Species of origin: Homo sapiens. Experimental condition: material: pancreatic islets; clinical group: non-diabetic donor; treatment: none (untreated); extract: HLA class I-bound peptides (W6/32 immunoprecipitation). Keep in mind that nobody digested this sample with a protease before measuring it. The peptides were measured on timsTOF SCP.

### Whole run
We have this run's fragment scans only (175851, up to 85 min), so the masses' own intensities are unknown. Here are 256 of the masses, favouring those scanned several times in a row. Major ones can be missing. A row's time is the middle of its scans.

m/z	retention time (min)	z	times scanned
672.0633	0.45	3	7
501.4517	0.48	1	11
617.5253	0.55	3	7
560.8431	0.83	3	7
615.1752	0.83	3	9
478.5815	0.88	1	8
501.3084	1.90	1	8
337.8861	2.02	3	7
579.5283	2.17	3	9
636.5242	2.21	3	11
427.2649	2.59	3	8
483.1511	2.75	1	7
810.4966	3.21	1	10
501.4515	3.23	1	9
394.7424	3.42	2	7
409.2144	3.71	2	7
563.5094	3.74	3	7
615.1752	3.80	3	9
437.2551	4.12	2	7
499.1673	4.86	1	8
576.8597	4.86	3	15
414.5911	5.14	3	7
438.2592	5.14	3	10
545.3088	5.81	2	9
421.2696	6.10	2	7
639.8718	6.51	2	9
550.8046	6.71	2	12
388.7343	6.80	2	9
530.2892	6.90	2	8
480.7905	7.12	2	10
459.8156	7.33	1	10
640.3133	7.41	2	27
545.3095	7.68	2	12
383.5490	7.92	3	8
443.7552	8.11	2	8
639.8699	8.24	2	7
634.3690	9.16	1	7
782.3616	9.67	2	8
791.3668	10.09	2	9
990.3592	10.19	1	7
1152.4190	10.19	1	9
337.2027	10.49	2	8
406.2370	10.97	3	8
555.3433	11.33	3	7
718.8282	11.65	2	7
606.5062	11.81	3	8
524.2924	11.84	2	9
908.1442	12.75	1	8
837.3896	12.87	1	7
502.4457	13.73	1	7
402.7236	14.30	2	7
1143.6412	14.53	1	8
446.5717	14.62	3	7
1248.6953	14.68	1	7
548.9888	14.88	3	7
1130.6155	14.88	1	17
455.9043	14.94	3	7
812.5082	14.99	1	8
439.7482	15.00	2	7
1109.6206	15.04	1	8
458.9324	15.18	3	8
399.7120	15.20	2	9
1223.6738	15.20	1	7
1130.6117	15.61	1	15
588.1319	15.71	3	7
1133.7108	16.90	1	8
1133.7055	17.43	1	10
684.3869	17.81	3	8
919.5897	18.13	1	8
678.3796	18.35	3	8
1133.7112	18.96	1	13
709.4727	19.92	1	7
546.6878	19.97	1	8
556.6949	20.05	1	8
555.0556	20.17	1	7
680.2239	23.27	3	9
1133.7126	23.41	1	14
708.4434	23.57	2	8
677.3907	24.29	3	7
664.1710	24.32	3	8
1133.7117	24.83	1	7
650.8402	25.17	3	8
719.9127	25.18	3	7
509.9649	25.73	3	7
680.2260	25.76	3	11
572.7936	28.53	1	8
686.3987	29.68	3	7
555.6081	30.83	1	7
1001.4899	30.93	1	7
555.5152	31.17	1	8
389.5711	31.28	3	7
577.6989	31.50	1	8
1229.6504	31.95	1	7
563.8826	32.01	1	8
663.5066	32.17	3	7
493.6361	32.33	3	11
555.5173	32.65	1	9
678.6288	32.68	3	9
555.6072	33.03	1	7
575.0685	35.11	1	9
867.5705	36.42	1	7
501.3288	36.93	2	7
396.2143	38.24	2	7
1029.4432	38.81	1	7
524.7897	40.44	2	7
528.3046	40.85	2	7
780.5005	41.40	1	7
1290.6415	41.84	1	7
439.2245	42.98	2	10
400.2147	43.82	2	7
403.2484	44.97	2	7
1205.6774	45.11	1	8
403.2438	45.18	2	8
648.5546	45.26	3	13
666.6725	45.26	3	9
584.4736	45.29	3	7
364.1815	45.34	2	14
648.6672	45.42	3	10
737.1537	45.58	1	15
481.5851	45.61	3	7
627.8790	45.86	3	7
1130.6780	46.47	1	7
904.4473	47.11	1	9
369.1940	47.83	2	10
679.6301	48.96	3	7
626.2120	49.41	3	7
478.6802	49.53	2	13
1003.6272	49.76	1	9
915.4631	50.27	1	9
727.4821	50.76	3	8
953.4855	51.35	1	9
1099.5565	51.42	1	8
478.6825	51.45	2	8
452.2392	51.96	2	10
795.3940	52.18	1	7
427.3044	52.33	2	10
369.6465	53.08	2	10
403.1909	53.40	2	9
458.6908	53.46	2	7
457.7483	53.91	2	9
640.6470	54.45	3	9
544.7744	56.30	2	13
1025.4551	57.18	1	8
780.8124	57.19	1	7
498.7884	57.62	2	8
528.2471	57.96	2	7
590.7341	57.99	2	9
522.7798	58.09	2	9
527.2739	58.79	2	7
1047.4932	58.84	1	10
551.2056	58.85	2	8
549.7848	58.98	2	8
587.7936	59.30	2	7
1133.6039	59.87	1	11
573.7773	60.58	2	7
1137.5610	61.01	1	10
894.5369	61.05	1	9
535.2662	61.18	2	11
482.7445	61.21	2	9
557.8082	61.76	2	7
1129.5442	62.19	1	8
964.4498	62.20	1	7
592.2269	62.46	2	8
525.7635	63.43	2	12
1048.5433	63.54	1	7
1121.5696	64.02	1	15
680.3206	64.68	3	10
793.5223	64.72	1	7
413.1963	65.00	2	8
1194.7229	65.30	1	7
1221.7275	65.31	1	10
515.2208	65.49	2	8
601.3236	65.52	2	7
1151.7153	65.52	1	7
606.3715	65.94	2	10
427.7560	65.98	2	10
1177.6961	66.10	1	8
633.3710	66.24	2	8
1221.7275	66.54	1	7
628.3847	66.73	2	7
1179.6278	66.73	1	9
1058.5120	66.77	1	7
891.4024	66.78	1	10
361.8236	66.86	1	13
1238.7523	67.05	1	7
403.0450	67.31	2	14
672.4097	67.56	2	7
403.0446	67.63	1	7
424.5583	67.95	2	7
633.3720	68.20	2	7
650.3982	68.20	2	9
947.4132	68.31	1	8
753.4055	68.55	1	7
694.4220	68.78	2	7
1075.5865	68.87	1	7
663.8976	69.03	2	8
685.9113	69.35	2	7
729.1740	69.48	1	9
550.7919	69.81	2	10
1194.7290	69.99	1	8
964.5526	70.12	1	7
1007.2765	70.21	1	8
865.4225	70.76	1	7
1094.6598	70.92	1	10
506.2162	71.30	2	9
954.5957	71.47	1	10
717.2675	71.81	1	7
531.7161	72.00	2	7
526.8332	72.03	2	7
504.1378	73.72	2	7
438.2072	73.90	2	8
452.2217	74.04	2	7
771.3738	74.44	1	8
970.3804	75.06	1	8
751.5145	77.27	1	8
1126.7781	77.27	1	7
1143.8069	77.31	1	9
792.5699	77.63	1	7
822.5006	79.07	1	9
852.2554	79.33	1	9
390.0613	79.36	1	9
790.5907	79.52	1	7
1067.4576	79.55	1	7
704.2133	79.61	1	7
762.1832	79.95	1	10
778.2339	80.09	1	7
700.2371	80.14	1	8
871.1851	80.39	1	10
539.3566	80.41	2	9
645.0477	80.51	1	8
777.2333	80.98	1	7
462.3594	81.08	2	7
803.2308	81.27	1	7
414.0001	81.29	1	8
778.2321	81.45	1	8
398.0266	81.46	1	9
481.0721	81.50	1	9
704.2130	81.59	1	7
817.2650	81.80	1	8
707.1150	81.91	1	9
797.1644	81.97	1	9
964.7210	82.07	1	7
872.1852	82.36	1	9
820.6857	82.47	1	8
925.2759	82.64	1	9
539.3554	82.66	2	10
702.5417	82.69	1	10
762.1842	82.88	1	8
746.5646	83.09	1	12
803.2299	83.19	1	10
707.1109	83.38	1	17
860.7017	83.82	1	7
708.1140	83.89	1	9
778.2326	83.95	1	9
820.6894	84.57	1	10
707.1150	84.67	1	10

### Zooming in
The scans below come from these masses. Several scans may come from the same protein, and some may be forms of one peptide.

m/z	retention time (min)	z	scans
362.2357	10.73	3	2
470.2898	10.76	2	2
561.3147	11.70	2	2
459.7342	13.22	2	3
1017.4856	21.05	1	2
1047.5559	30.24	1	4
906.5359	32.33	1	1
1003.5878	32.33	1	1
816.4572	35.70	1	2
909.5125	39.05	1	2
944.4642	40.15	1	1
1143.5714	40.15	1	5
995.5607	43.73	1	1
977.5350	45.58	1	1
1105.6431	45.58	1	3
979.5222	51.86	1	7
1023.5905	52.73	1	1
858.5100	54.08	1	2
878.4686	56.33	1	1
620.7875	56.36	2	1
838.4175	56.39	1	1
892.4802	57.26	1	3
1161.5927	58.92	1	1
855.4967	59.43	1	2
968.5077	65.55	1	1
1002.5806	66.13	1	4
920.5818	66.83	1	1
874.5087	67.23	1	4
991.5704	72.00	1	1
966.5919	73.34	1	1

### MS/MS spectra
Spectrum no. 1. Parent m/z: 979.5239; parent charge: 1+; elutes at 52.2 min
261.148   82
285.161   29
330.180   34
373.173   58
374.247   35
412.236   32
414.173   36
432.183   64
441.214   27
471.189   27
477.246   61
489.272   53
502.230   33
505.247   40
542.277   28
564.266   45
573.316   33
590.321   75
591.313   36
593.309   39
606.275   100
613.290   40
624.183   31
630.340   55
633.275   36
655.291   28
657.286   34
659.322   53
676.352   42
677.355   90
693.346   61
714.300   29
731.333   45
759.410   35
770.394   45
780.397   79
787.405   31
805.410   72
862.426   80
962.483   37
Likeliest peptide: FLIDTSQGV [95%]
Peak labels:
mz,ion
285.161,y3-18
373.173,y4-17
374.247,b3
489.272,b4
590.321,b5
606.275,y6
677.355,b6
787.405,b7-18
805.410,b7
862.426,b8
962.483,p-17

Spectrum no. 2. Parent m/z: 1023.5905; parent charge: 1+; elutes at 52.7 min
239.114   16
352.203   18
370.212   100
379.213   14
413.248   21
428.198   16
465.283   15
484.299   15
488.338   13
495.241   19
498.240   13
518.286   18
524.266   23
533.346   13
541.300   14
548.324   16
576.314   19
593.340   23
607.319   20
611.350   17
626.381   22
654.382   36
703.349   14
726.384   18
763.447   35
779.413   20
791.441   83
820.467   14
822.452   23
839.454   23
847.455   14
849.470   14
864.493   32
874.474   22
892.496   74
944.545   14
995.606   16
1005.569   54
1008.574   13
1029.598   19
Likeliest peptide: ALLDQLHTL [99%]
Peak labels:
mz,ion
239.114,int(HT)
352.203,y3-18
370.212,y3
379.213,int(QLH)
413.248,b4
465.283,y4-18
524.266,b5-17
541.300,b5
593.340,y5-18
611.350,y5
626.381,a6
654.382,b6
726.384,y6
763.447,a7
791.441,b7
822.452,y7-17
839.454,y7
864.493,a8
874.474,b8-18
892.496,b8
1005.569,p-18

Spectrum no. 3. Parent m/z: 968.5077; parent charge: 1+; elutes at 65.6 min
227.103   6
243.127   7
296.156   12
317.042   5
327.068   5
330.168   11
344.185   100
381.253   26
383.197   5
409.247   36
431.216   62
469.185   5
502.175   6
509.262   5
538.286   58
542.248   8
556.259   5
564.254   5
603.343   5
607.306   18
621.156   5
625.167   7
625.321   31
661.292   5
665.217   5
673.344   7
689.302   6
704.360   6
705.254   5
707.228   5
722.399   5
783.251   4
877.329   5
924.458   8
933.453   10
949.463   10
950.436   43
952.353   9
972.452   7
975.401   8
Likeliest peptide: (-17.03)-QLALESPEV [99%]
Peak labels:
mz,ion
227.103,int(PE)
296.156,b3
330.168,int(LES)
344.185,y3
381.253,a4
409.247,b4
431.216,y4
538.286,b5
542.248,y5-18
607.306,b6-18
625.321,b6
673.344,y6
704.360,b7-18

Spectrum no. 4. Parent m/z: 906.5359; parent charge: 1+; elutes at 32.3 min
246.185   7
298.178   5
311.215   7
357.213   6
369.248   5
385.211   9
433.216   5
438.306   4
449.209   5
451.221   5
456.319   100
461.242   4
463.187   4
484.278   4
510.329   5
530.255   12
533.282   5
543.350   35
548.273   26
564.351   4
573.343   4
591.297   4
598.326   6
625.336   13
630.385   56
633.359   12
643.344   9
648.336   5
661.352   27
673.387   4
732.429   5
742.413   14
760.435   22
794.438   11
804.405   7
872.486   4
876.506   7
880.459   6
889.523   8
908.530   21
Likeliest peptide: LYSSPIVK [99%]
Peak labels:
mz,ion
246.185,y2
298.178,int(SPI)
385.211,int(SSPI)
433.216,b4-18
438.306,y4-18
451.221,b4
456.319,y4
530.255,b5-18
543.350,y5
548.273,b5
630.385,y6
633.359,a6
643.344,b6-18
661.352,b6
732.429,a7
742.413,b7-18
760.435,b7

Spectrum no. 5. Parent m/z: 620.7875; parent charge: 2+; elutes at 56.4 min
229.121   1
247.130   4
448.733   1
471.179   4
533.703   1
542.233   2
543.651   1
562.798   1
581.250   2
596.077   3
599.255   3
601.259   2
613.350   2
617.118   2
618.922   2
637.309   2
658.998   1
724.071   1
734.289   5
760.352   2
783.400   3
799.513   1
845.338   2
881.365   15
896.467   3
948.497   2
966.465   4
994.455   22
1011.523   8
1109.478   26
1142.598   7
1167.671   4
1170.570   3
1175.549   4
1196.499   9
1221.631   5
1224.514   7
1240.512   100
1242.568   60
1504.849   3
Likeliest peptide: none found

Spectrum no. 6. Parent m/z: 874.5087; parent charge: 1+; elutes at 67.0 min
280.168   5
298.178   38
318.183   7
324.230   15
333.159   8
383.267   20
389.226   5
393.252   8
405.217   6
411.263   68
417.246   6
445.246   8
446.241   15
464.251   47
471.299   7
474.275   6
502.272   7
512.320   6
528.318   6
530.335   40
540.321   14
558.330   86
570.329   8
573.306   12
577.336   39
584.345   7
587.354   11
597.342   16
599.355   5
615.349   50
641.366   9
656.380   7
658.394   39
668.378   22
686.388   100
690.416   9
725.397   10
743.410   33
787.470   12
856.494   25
Likeliest peptide: SPLLFGAGL [99%]
Peak labels:
mz,ion
298.178,b3
318.183,int(LFG)
324.230,int(PLL)
333.159,int(FGAG)
383.267,a4
393.252,b4-18
411.263,b4
464.251,y5
471.299,int(PLLF)
528.318,int(PLLFG)
530.335,a5
540.321,b5-18
558.330,b5
577.336,y6
587.354,a6
597.342,b6-18
599.355,int(PLLFGA)
615.349,b6
658.394,a7
668.378,b7-18
686.388,b7
690.416,y7
725.397,b8-18
743.410,b8
787.470,y8
856.494,p-18

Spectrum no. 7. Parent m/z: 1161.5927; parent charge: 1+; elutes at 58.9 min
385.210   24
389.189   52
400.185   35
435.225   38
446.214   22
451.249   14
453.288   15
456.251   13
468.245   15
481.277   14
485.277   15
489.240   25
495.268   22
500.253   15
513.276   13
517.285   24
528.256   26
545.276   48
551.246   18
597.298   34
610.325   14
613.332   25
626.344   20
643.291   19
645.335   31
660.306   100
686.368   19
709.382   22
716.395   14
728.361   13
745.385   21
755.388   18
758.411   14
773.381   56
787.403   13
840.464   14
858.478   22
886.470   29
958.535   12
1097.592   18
Likeliest peptide: M(+15.99)LQGVDLLADA [99%]
Peak labels:
mz,ion
385.210,int(GVDL)
389.189,b3
400.185,int(QGVD)
446.214,b4
481.277,b5-64
517.285,a5
528.256,b5-17
545.276,b5
643.291,b6-17
660.306,b6
709.382,b7-64
716.395,y7
745.385,a7
755.388,b7-18
773.381,b7
858.478,a8
886.470,b8
1097.592,p-64

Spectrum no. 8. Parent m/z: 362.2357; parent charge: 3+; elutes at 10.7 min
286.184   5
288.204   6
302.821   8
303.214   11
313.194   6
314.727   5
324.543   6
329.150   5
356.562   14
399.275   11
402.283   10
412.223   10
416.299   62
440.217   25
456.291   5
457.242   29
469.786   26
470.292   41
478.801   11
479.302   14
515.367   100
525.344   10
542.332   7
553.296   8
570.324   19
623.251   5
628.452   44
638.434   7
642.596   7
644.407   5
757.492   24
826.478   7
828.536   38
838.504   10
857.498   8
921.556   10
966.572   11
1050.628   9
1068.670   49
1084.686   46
Likeliest peptide: KQAEIVKRL [99%]
Peak labels:
mz,ion
288.204,y2
314.727,y5^2
329.150,int(QAE)
356.562,p-17^3
399.275,y3-17
416.299,y3
440.217,b4-17
457.242,b4
469.786,y8-18^2
470.292,y8-17^2
478.801,y8^2
515.367,y4
542.332,a5
553.296,b5-17
570.324,b5
628.452,y5
757.492,y6
828.536,y7
1084.686,p

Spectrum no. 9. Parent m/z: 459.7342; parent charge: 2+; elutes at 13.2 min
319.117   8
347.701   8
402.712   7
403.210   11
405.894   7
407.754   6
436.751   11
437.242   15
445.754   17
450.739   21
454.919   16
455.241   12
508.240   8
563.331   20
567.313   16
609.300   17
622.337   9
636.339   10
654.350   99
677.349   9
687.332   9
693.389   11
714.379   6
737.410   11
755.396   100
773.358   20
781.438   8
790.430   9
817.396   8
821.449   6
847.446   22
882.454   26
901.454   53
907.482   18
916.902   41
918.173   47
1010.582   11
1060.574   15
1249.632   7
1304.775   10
Likeliest peptide: no confident match

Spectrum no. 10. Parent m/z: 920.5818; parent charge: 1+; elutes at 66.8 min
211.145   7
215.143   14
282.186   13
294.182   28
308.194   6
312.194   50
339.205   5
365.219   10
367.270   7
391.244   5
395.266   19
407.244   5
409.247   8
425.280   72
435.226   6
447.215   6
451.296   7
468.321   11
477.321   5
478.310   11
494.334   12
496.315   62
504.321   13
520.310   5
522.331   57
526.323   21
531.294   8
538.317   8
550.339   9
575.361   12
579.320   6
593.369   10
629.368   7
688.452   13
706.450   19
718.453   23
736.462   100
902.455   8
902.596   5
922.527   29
Likeliest peptide: ALPLTPLPV [99%]
Peak labels:
mz,ion
211.145,int(LP)
215.143,y2
282.186,b3
294.182,int(PLT-18)
308.194,int(PLP)
312.194,int(PLT)
367.270,a4
395.266,b4
409.247,int(PLTP)
425.280,y4
468.321,a5
478.310,b5-18
496.315,b5
522.331,int(PLTPL)
526.323,y5
575.361,b6-18
593.369,b6
688.452,b7-18
706.450,b7
718.453,y7-18
736.462,y7
902.596,p-18

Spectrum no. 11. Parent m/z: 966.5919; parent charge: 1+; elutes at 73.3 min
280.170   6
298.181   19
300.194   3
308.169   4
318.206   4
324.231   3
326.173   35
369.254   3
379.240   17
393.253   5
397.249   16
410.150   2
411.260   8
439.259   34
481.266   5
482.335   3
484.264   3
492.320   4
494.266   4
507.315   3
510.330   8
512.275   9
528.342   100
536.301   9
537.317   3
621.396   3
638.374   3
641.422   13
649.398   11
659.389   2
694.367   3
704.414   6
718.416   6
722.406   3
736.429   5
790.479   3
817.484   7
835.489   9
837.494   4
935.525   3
Likeliest peptide: DPLLPLSVL [99%]
Peak labels:
mz,ion
298.181,a3
300.194,y3-18
318.206,y3
324.231,int(PLL)
326.173,b3
397.249,int(PLSV)
411.260,a4
439.259,b4
510.330,y5-18
528.342,y5
536.301,b5
621.396,a6
641.422,y6
649.398,b6
718.416,b7-18
736.429,b7
817.484,b8-18
835.489,b8

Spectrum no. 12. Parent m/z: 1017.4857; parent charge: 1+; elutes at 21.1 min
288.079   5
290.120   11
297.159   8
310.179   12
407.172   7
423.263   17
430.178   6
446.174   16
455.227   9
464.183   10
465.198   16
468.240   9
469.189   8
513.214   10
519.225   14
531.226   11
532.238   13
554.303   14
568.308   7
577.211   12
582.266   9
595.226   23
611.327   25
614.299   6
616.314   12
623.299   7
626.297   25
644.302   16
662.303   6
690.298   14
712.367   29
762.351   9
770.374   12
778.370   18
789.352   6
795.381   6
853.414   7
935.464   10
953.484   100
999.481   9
Likeliest peptide: GTM(+15.99)TGMLYK [98%]
Peak labels:
mz,ion
290.120,int(TGM)
310.179,y2
423.263,y3
446.174,b5-18
464.183,b5
531.226,b6-64
554.303,y4
577.211,b6-18
595.226,b6
611.327,y5
690.298,b7-18
712.367,y6
953.484,p-64
999.481,p-18

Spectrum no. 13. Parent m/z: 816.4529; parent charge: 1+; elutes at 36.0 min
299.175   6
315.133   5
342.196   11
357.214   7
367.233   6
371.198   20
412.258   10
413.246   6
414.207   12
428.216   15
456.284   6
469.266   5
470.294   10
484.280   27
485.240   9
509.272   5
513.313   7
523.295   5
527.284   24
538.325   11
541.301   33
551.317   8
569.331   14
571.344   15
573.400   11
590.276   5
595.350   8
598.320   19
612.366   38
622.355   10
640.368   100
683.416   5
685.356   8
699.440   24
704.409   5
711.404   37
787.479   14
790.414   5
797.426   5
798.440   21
Likeliest peptide: LLDAAGVAS [98%]
Peak labels:
mz,ion
299.175,int(AAGV)
315.133,int(DAAG)
342.196,b3
371.198,int(LDAA)
413.246,b4
456.284,a5
484.280,b5
523.295,b6-18
541.301,b6
590.276,y7
612.366,a7
622.355,b7-18
640.368,b7
683.416,a8
685.356,y8-18
711.404,b8
798.440,p-18

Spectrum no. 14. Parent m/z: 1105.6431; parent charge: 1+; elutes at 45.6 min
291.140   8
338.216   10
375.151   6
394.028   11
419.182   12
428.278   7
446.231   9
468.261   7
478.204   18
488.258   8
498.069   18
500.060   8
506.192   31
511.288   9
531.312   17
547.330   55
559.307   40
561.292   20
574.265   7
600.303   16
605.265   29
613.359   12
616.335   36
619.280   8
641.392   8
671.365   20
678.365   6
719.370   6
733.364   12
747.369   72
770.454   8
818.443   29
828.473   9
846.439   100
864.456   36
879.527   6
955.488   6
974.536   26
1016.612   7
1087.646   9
Likeliest peptide: KIWMGMVKI [99%]
Peak labels:
mz,ion
375.151,int(WMG)
419.182,int(MGMV)
506.192,int(WMGM)
531.312,a4
547.330,y5
559.307,b4
616.335,b5
678.365,y6
719.370,a6
747.369,b6
818.443,a7
846.439,b7
864.456,y7
974.536,b8

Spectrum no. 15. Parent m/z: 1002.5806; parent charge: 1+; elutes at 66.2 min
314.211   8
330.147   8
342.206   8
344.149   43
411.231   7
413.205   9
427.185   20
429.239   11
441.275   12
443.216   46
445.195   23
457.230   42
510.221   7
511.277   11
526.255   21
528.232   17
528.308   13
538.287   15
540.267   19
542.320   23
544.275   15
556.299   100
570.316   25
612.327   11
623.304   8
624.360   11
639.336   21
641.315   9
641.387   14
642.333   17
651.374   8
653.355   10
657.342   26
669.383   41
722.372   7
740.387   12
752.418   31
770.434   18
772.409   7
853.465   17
Likeliest peptide: VLIDDLTTL [99%]
Peak labels:
mz,ion
342.206,int(LID)
344.149,int(IDD)
441.275,b4
445.195,int(DDLT)
457.230,int(LIDD)
528.308,a5
538.287,b5-18
556.299,b5
641.387,a6
651.374,b6-18
669.383,b6
752.418,b7-18
770.434,b7
772.409,y7-18
853.465,b8-18

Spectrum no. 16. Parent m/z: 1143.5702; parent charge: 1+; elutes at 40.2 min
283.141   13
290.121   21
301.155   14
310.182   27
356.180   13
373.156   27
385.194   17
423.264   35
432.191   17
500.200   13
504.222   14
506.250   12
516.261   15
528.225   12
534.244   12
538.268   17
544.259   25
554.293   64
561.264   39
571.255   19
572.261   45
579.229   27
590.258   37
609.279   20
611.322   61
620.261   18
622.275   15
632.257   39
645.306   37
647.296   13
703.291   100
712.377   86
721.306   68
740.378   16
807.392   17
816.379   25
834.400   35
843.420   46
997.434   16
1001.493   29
Relative to scan 12, this peptide measures about 126.08 Da heavier. Shared peaks include scan 12's y2, y3, y4, y5 and y6. Moved by the same mass: scan 12's b5 to 590.258 (b7 here), b6 to 721.306 (b8 here).
Likeliest peptide: AAGTMTGMLYK [99%]
Peak labels:
mz,ion
290.121,int(GTM)
301.155,b4
310.182,y2
423.264,y3
432.191,b5
554.293,y4
572.261,b7-18
590.258,b7
611.322,y5
703.291,b8-18
712.377,y6
721.306,b8
816.379,b9-18
834.400,b9
843.420,y7
997.434,b10
1001.493,y9

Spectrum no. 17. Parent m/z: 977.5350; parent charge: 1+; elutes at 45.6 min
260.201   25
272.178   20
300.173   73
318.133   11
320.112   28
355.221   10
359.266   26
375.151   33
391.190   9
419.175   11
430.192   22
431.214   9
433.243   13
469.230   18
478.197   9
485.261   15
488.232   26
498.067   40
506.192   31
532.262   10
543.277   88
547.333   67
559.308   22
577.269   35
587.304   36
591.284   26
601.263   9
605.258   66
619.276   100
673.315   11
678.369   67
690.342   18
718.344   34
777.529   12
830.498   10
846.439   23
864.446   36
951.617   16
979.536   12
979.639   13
Compared with scan 14, this peptide measures about 128.11 Da lighter. Shared peaks include that scan's y5, y6 and y7. Moved by the same mass: that scan's b5 to 488.232 (b4 here), b6 to 619.276 (b5 here), b7 to 718.344 (b6 here), b8 to 846.439 (b7 here).
Likeliest peptide: IWMGMVKI [99%]
Peak labels:
mz,ion
260.201,y2
272.178,a2
300.173,b2
318.133,int(WM)
320.112,int(MGM)
359.266,y3
375.151,int(WMG)
419.175,int(MGMV)
431.214,b3
488.232,b4
506.192,int(WMGM)
547.333,y5
591.284,a5
601.263,b5-18
619.276,b5
678.369,y6
690.342,a6
718.344,b6
846.439,b7
864.446,y7

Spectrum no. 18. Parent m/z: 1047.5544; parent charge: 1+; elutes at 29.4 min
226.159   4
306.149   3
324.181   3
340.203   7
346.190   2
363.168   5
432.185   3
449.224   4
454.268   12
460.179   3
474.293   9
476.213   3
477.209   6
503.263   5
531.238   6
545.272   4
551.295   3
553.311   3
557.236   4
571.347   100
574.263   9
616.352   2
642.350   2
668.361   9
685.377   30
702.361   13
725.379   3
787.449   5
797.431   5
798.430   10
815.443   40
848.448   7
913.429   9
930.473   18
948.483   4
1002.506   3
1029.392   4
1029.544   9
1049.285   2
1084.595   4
Likeliest peptide: AQYNPKLDV [99%]
Peak labels:
mz,ion
226.159,int(PK)
340.203,int(NPK)
363.168,b3
454.268,int(PKLD)
460.179,b4-17
474.293,y4
477.209,b4
503.263,int(YNPK)
557.236,b5-17
571.347,y5
574.263,b5
668.361,y6-17
685.377,y6
702.361,b6
787.449,a7
797.431,b7-18
798.430,b7-17
815.443,b7
848.448,y7
913.429,b8-17
930.473,b8
1029.544,p-18

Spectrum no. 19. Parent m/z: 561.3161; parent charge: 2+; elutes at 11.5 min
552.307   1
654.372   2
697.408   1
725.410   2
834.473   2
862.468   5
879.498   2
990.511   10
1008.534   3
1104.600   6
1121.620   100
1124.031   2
Likeliest peptide: RQQLQAHQL [90%]
Peak labels:
mz,ion
552.307,p-18^2
654.372,b5
697.408,a6
725.410,b6
834.473,a7
862.468,b7
990.511,b8
1121.620,p

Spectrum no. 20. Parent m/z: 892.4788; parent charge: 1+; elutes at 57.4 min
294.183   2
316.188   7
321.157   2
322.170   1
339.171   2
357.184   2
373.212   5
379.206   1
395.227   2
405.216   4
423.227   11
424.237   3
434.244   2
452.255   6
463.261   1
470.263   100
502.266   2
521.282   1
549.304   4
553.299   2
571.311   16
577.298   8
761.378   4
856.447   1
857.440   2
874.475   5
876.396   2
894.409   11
Likeliest peptide: (-17.03)-QPITPGPSI [99%]
Peak labels:
mz,ion
294.183,a3
316.188,y3
322.170,b3
339.171,int(PGPS)
373.212,y4
395.227,a4
405.216,b4-18
423.227,b4
424.237,b4 iso1
452.255,y5-18
470.263,y5
502.266,b5-18
549.304,a6
553.299,y6-18
571.311,y6
577.298,b6
761.378,b8
874.475,p-18

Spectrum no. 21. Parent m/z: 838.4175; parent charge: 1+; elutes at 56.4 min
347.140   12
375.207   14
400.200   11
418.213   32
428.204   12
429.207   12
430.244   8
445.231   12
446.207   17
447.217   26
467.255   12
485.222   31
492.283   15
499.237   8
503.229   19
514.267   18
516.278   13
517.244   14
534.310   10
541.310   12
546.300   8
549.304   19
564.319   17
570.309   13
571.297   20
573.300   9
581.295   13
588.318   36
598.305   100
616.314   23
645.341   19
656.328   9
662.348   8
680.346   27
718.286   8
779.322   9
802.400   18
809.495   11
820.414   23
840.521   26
Likeliest peptide: GTMGVGLGF [99%]
Peak labels:
mz,ion
347.140,b4
375.207,y4-18
418.213,a5
446.207,b5
485.222,b6-18
492.283,y5
503.229,b6
549.304,y6
588.318,a7
598.305,b7-18
616.314,b7
680.346,y7

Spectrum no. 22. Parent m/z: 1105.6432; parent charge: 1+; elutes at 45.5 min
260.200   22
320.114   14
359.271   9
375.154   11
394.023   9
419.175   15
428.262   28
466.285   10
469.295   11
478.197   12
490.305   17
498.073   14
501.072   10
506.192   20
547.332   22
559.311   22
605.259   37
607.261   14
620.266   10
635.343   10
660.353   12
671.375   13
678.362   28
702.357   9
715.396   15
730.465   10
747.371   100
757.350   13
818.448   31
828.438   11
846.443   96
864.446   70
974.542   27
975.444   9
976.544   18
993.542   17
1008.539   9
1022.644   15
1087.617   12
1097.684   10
Same precursor as scan 14 and at about the same time. The peaks in common include scan 14's b4, b6, b7, b8, y5, y6 and y7.
Likeliest peptide: KIWMGMVKI [99%]
Peak labels:
mz,ion
260.200,y2
320.114,int(MGM)
359.271,y3
375.154,int(WMG)
419.175,int(MGMV)
428.262,b3
490.305,y4
506.192,int(WMGM)
547.332,y5
559.311,b4
678.362,y6
747.371,b6
818.448,a7
828.438,b7-18
846.443,b7
864.446,y7
974.542,b8
1087.617,p-18

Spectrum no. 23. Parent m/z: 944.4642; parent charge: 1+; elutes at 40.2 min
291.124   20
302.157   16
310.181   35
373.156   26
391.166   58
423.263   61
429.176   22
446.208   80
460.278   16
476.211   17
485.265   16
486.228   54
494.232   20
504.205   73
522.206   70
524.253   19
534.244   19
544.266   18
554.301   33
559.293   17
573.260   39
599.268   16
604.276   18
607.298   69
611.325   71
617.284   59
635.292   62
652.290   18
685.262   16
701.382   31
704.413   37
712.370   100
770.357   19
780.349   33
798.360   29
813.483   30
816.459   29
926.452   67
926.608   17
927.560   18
Against scan 16, this peptide measures about 199.11 Da lighter. The peaks in common include that scan's y2, y3, y4, y5 and y6. Moved by the same mass: that scan's b8 to 522.206 (b5 here), b9 to 635.292 (b6 here).
Likeliest peptide: TMTGMLYK [99%]
Peak labels:
mz,ion
302.157,int(GML)
310.181,y2
373.156,b4-18
391.166,b4
423.263,y3
504.205,b5-18
522.206,b5
554.301,y4
607.298,a6
611.325,y5
617.284,b6-18
635.292,b6
712.370,y6
770.357,a7
780.349,b7-18
798.360,b7
926.452,p-18

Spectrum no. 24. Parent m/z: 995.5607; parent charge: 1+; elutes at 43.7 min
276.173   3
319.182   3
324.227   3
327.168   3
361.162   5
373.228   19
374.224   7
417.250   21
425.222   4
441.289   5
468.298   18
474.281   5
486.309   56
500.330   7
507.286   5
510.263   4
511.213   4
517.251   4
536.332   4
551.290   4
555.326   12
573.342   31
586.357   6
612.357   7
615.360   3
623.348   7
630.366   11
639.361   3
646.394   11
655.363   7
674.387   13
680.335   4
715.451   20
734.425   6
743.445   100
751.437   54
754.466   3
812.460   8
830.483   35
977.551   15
Likeliest peptide: PFKLSGLSF [99%]
Peak labels:
mz,ion
276.173,int(FK)
373.228,b3
468.298,b4-18
486.309,b4
510.263,y5
555.326,b5-18
573.342,b5
612.357,b6-18
623.348,y6
630.366,b6
715.451,a7
734.425,y7-17
743.445,b7
751.437,y7
812.460,b8-18
830.483,b8
977.551,p-18

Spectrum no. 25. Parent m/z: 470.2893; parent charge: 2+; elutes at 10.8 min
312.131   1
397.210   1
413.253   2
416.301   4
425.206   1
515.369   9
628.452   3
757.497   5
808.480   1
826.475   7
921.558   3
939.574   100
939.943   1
Compared with scan 8, the neutral mass is about 145.12 Da lighter. Shared peaks include that scan's y3, y4, y5 and y6. Moved by the same mass: scan 8's b5 to 425.206 (b4 here).
Likeliest peptide: (-17.03)-QAEIVKRL [99%]
Peak labels:
mz,ion
397.210,a4
416.301,y3
425.206,b4
515.369,y4
628.452,y5
757.497,y6
808.480,b7
939.574,p

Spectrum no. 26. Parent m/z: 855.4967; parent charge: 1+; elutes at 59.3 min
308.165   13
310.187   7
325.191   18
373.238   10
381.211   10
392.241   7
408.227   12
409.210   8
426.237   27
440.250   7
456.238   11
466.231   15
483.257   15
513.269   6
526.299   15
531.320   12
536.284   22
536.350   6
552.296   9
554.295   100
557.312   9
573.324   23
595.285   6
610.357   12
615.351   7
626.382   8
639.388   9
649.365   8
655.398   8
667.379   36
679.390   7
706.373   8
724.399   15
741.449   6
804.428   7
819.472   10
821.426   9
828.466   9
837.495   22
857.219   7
Likeliest peptide: NPLTGALGL [99%]
Peak labels:
mz,ion
325.191,b3
373.238,y4
408.227,b4-18
409.210,b4-17
426.237,b4
440.250,int(PLTGA)
466.231,b5-17
483.257,b5
526.299,a6
531.320,y6
536.284,b6-18
554.295,b6
626.382,y7-18
639.388,a7
649.365,b7-18
667.379,b7
724.399,b8
741.449,y8
837.495,p-18

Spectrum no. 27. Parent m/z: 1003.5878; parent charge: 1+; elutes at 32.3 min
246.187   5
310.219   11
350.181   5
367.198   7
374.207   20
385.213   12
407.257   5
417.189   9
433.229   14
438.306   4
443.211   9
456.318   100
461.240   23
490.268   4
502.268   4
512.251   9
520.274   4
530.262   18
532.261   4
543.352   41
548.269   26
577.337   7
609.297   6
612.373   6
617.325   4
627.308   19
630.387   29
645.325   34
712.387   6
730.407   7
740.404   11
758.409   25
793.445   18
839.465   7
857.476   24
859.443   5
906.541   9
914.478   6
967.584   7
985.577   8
Against scan 4, the neutral mass is about 97.05 Da heavier. The peaks in common include that scan's y4, y5 and y6. Shifted by that mass: that scan's b4 to 548.269 (b5 here), b5 to 645.325 (b6 here), b6 to 758.409 (b7 here), b7 to 857.476 (b8 here).
Likeliest peptide: PLYSSPIVK [99%]
Peak labels:
mz,ion
374.207,b3
385.213,int(SSPI)
438.306,y4-18
456.318,y4
461.240,b4
520.274,a5
530.262,b5-18
543.352,y5
548.269,b5
612.373,y6-18
617.325,a6
627.308,b6-18
630.387,y6
645.325,b6
730.407,a7
740.404,b7-18
758.409,b7
793.445,y7
839.465,b8-18
857.476,b8
906.541,y8
985.577,p-18

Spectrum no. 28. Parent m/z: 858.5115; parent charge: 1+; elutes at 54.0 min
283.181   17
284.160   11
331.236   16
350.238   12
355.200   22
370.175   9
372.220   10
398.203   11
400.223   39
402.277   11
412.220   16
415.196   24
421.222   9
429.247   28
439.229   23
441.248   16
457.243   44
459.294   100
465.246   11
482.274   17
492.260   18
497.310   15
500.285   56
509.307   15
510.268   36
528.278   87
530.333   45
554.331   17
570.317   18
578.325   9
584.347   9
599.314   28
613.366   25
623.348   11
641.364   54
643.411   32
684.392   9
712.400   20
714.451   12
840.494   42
Likeliest peptide: SGALAGALAK [99%]
Peak labels:
mz,ion
331.236,y3
372.220,a5
400.223,b5
402.277,y4
429.247,a6
439.229,b6-18
457.243,b6
459.294,y5
500.285,a7
510.268,b7-18
528.278,b7
530.333,y6
613.366,a8
623.348,b8-18
641.364,b8
643.411,y7
712.400,b9
714.451,y8
840.494,p-18

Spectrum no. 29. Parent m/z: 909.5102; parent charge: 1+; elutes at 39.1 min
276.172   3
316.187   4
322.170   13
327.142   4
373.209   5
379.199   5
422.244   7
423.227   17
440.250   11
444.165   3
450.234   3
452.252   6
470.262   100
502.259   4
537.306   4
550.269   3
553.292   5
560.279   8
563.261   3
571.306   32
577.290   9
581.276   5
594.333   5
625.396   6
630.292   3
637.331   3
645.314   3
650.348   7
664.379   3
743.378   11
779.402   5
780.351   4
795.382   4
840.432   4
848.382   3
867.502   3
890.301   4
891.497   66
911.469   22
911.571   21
Against scan 20, this peptide measures about 17.03 Da heavier. The peaks in common include that scan's y3, y4, y5 and y6. Shifted by that mass: scan 20's b4 to 440.250, b6 to 594.333.
Likeliest peptide: QPITPGPSI [95%]
Peak labels:
mz,ion
316.187,y3
373.209,y4
422.244,b4-18
423.227,b4-17
440.250,b4
452.252,y5-18
470.262,y5
537.306,b5
553.292,y6-18
571.306,y6
577.290,b6-17
594.333,b6
891.497,p-18

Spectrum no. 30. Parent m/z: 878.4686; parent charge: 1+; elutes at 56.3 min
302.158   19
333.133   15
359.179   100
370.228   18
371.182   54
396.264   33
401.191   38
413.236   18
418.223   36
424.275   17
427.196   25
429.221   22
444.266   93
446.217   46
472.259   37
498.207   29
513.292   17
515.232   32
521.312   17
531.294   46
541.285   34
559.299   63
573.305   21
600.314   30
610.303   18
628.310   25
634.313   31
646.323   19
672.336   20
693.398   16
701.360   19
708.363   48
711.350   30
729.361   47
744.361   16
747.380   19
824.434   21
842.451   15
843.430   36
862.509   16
Likeliest peptide: GLMGISSTL [99%]
Peak labels:
mz,ion
302.158,b3
359.179,b4
444.266,a5
472.259,b5
531.294,a6
541.285,b6-18
559.299,b6
628.310,b7-18
646.323,b7
708.363,y7
729.361,b8-18
747.380,b8

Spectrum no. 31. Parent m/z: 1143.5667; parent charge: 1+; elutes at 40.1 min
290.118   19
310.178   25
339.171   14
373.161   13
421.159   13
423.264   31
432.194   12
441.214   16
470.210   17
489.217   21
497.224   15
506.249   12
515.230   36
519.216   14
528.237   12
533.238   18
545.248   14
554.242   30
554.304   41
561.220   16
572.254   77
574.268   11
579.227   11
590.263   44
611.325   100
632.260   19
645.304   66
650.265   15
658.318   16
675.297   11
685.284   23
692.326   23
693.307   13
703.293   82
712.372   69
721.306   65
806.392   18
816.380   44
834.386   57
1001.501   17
Same precursor as scan 16 and at about the same time. The peaks in common include scan 16's b7, b8, b9, y2, y3, y4, y5 and y6.
Likeliest peptide: AAGTMTGMLYK [99%]
Peak labels:
mz,ion
290.118,int(GTM)
310.178,y2
421.159,int(MTGM)
423.264,y3
432.194,b5
515.230,b6-18
533.238,b6
554.304,y4
572.254,b7-18
590.263,b7
611.325,y5
693.307,a8
703.293,b8-18
712.372,y6
721.306,b8
806.392,a9
816.380,b9-18
834.386,b9

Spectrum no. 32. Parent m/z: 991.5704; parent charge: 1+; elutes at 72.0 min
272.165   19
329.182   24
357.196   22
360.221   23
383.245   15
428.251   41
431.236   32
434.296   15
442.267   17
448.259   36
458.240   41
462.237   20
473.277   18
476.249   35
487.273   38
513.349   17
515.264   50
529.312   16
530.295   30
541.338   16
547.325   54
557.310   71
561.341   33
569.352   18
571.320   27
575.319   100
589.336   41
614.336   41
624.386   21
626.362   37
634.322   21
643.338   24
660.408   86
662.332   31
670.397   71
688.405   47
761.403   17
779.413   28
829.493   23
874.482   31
Likeliest peptide: VLFGTGLWV [90%]
Peak labels:
mz,ion
272.165,int(TGL)
329.182,int(GTGL)
357.196,int(GLW)
360.221,b3
458.240,int(TGLW)
547.325,a6
557.310,b6-18
575.319,b6
614.336,y6-18
660.408,a7
670.397,b7-18
688.405,b7
761.403,y7-18
779.413,y7
874.482,b8

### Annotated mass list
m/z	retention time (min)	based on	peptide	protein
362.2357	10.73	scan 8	KQAEIVKRL	TLE5 (or a close relative)
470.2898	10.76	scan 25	(-17.03)-QAEIVKRL	TLE5 (or a close relative)
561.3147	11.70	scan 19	RQQLQAHQL	TLE5
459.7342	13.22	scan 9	unlabelled	-
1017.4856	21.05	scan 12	GTM(+15.99)TGMLYK	TIMM23B (or a close relative)
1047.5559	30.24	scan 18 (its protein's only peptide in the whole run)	AQYNPKLDV	PIK3R3 (or a close relative) (rests on one peptide)
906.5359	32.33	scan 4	LYSSPIVK	LIPE
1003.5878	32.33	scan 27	PLYSSPIVK	LIPE
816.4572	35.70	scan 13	LLDAAGVAS	HSPD1
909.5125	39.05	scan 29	QPITPGPSI	KDM1A
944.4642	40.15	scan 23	TMTGMLYK	TIMM23B (or a close relative)
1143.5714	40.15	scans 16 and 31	AAGTMTGMLYK	TIMM23B (or a close relative)
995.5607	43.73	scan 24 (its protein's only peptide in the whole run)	PFKLSGLSF	MARCKSL1 (rests on one peptide)
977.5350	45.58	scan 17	IWMGMVKI	CPT1A
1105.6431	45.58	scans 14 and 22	KIWMGMVKI	CPT1A
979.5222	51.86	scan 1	FLIDTSQGV	TMED6
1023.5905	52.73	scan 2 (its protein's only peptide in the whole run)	ALLDQLHTL	NCOA3 (rests on one peptide)
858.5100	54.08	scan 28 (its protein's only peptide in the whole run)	SGALAGALAK	SLC25A42 (rests on one peptide)
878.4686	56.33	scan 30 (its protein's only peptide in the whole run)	GLMGISSTL	NFKBIE (rests on one peptide)
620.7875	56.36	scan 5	unlabelled	-
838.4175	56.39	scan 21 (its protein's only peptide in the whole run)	GTMGVGLGF	HACL1 (rests on one peptide)
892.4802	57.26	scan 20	(-17.03)-QPITPGPSI	KDM1A
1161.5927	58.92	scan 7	M(+15.99)LQGVDLLADA	HSPD1
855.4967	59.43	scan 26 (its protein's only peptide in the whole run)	NPLTGALGL	COX10 (rests on one peptide)
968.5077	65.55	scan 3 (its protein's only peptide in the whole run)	(-17.03)-QLALESPEV	VPS37C (rests on one peptide)
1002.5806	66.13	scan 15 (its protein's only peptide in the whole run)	VLIDDLTTL	MTO1 (rests on one peptide)
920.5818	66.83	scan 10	ALPLTPLPV	TLE5
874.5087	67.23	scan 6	SPLLFGAGL	TMED6
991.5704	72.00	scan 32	VLFGTGLWV	CPT1A
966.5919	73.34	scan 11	DPLLPLSVL	LIPE

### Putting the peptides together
- Scans 1 and 6: 2 peptides of Transmembrane emp24 domain-containing protein 6 (TMED6, Q8WW62). These scans cover residues 2-10 and 94-102 of its 240 residues.
- Scans 4, 11 and 27: 3 peptides of Hormone-sensitive lipase (LIPE, Q05469). These scans cover residues 772-780 and 958-966 of its 1076 residues.
- Scans 7 and 13: 2 peptides of 60 kDa heat shock protein, mitochondrial (HSPD1, P10809). These scans cover residues 40-50 and 529-537 of its 573 residues.
- Scans 8, 10, 19 and 25: 4 peptides of TLE family member 5 (TLE5, Q08117). These scans cover residues 77-85, 124-132 and 139-147 of its 197 residues. 2 of the peptides could also come from a close relative.
- Scans 12, 16, 23 and 31: 3 peptides of Mitochondrial import inner membrane translocase subunit Tim23B (TIMM23B, Q5SRD1). These scans cover residues 159-169 of its 188 residues. Each could also come from a close relative.
- Scans 14, 17, 22 and 32: 3 peptides of Carnitine O-palmitoyltransferase 1, liver isoform (CPT1A, P50416). These scans cover residues 108-116 and 148-156 of its 773 residues.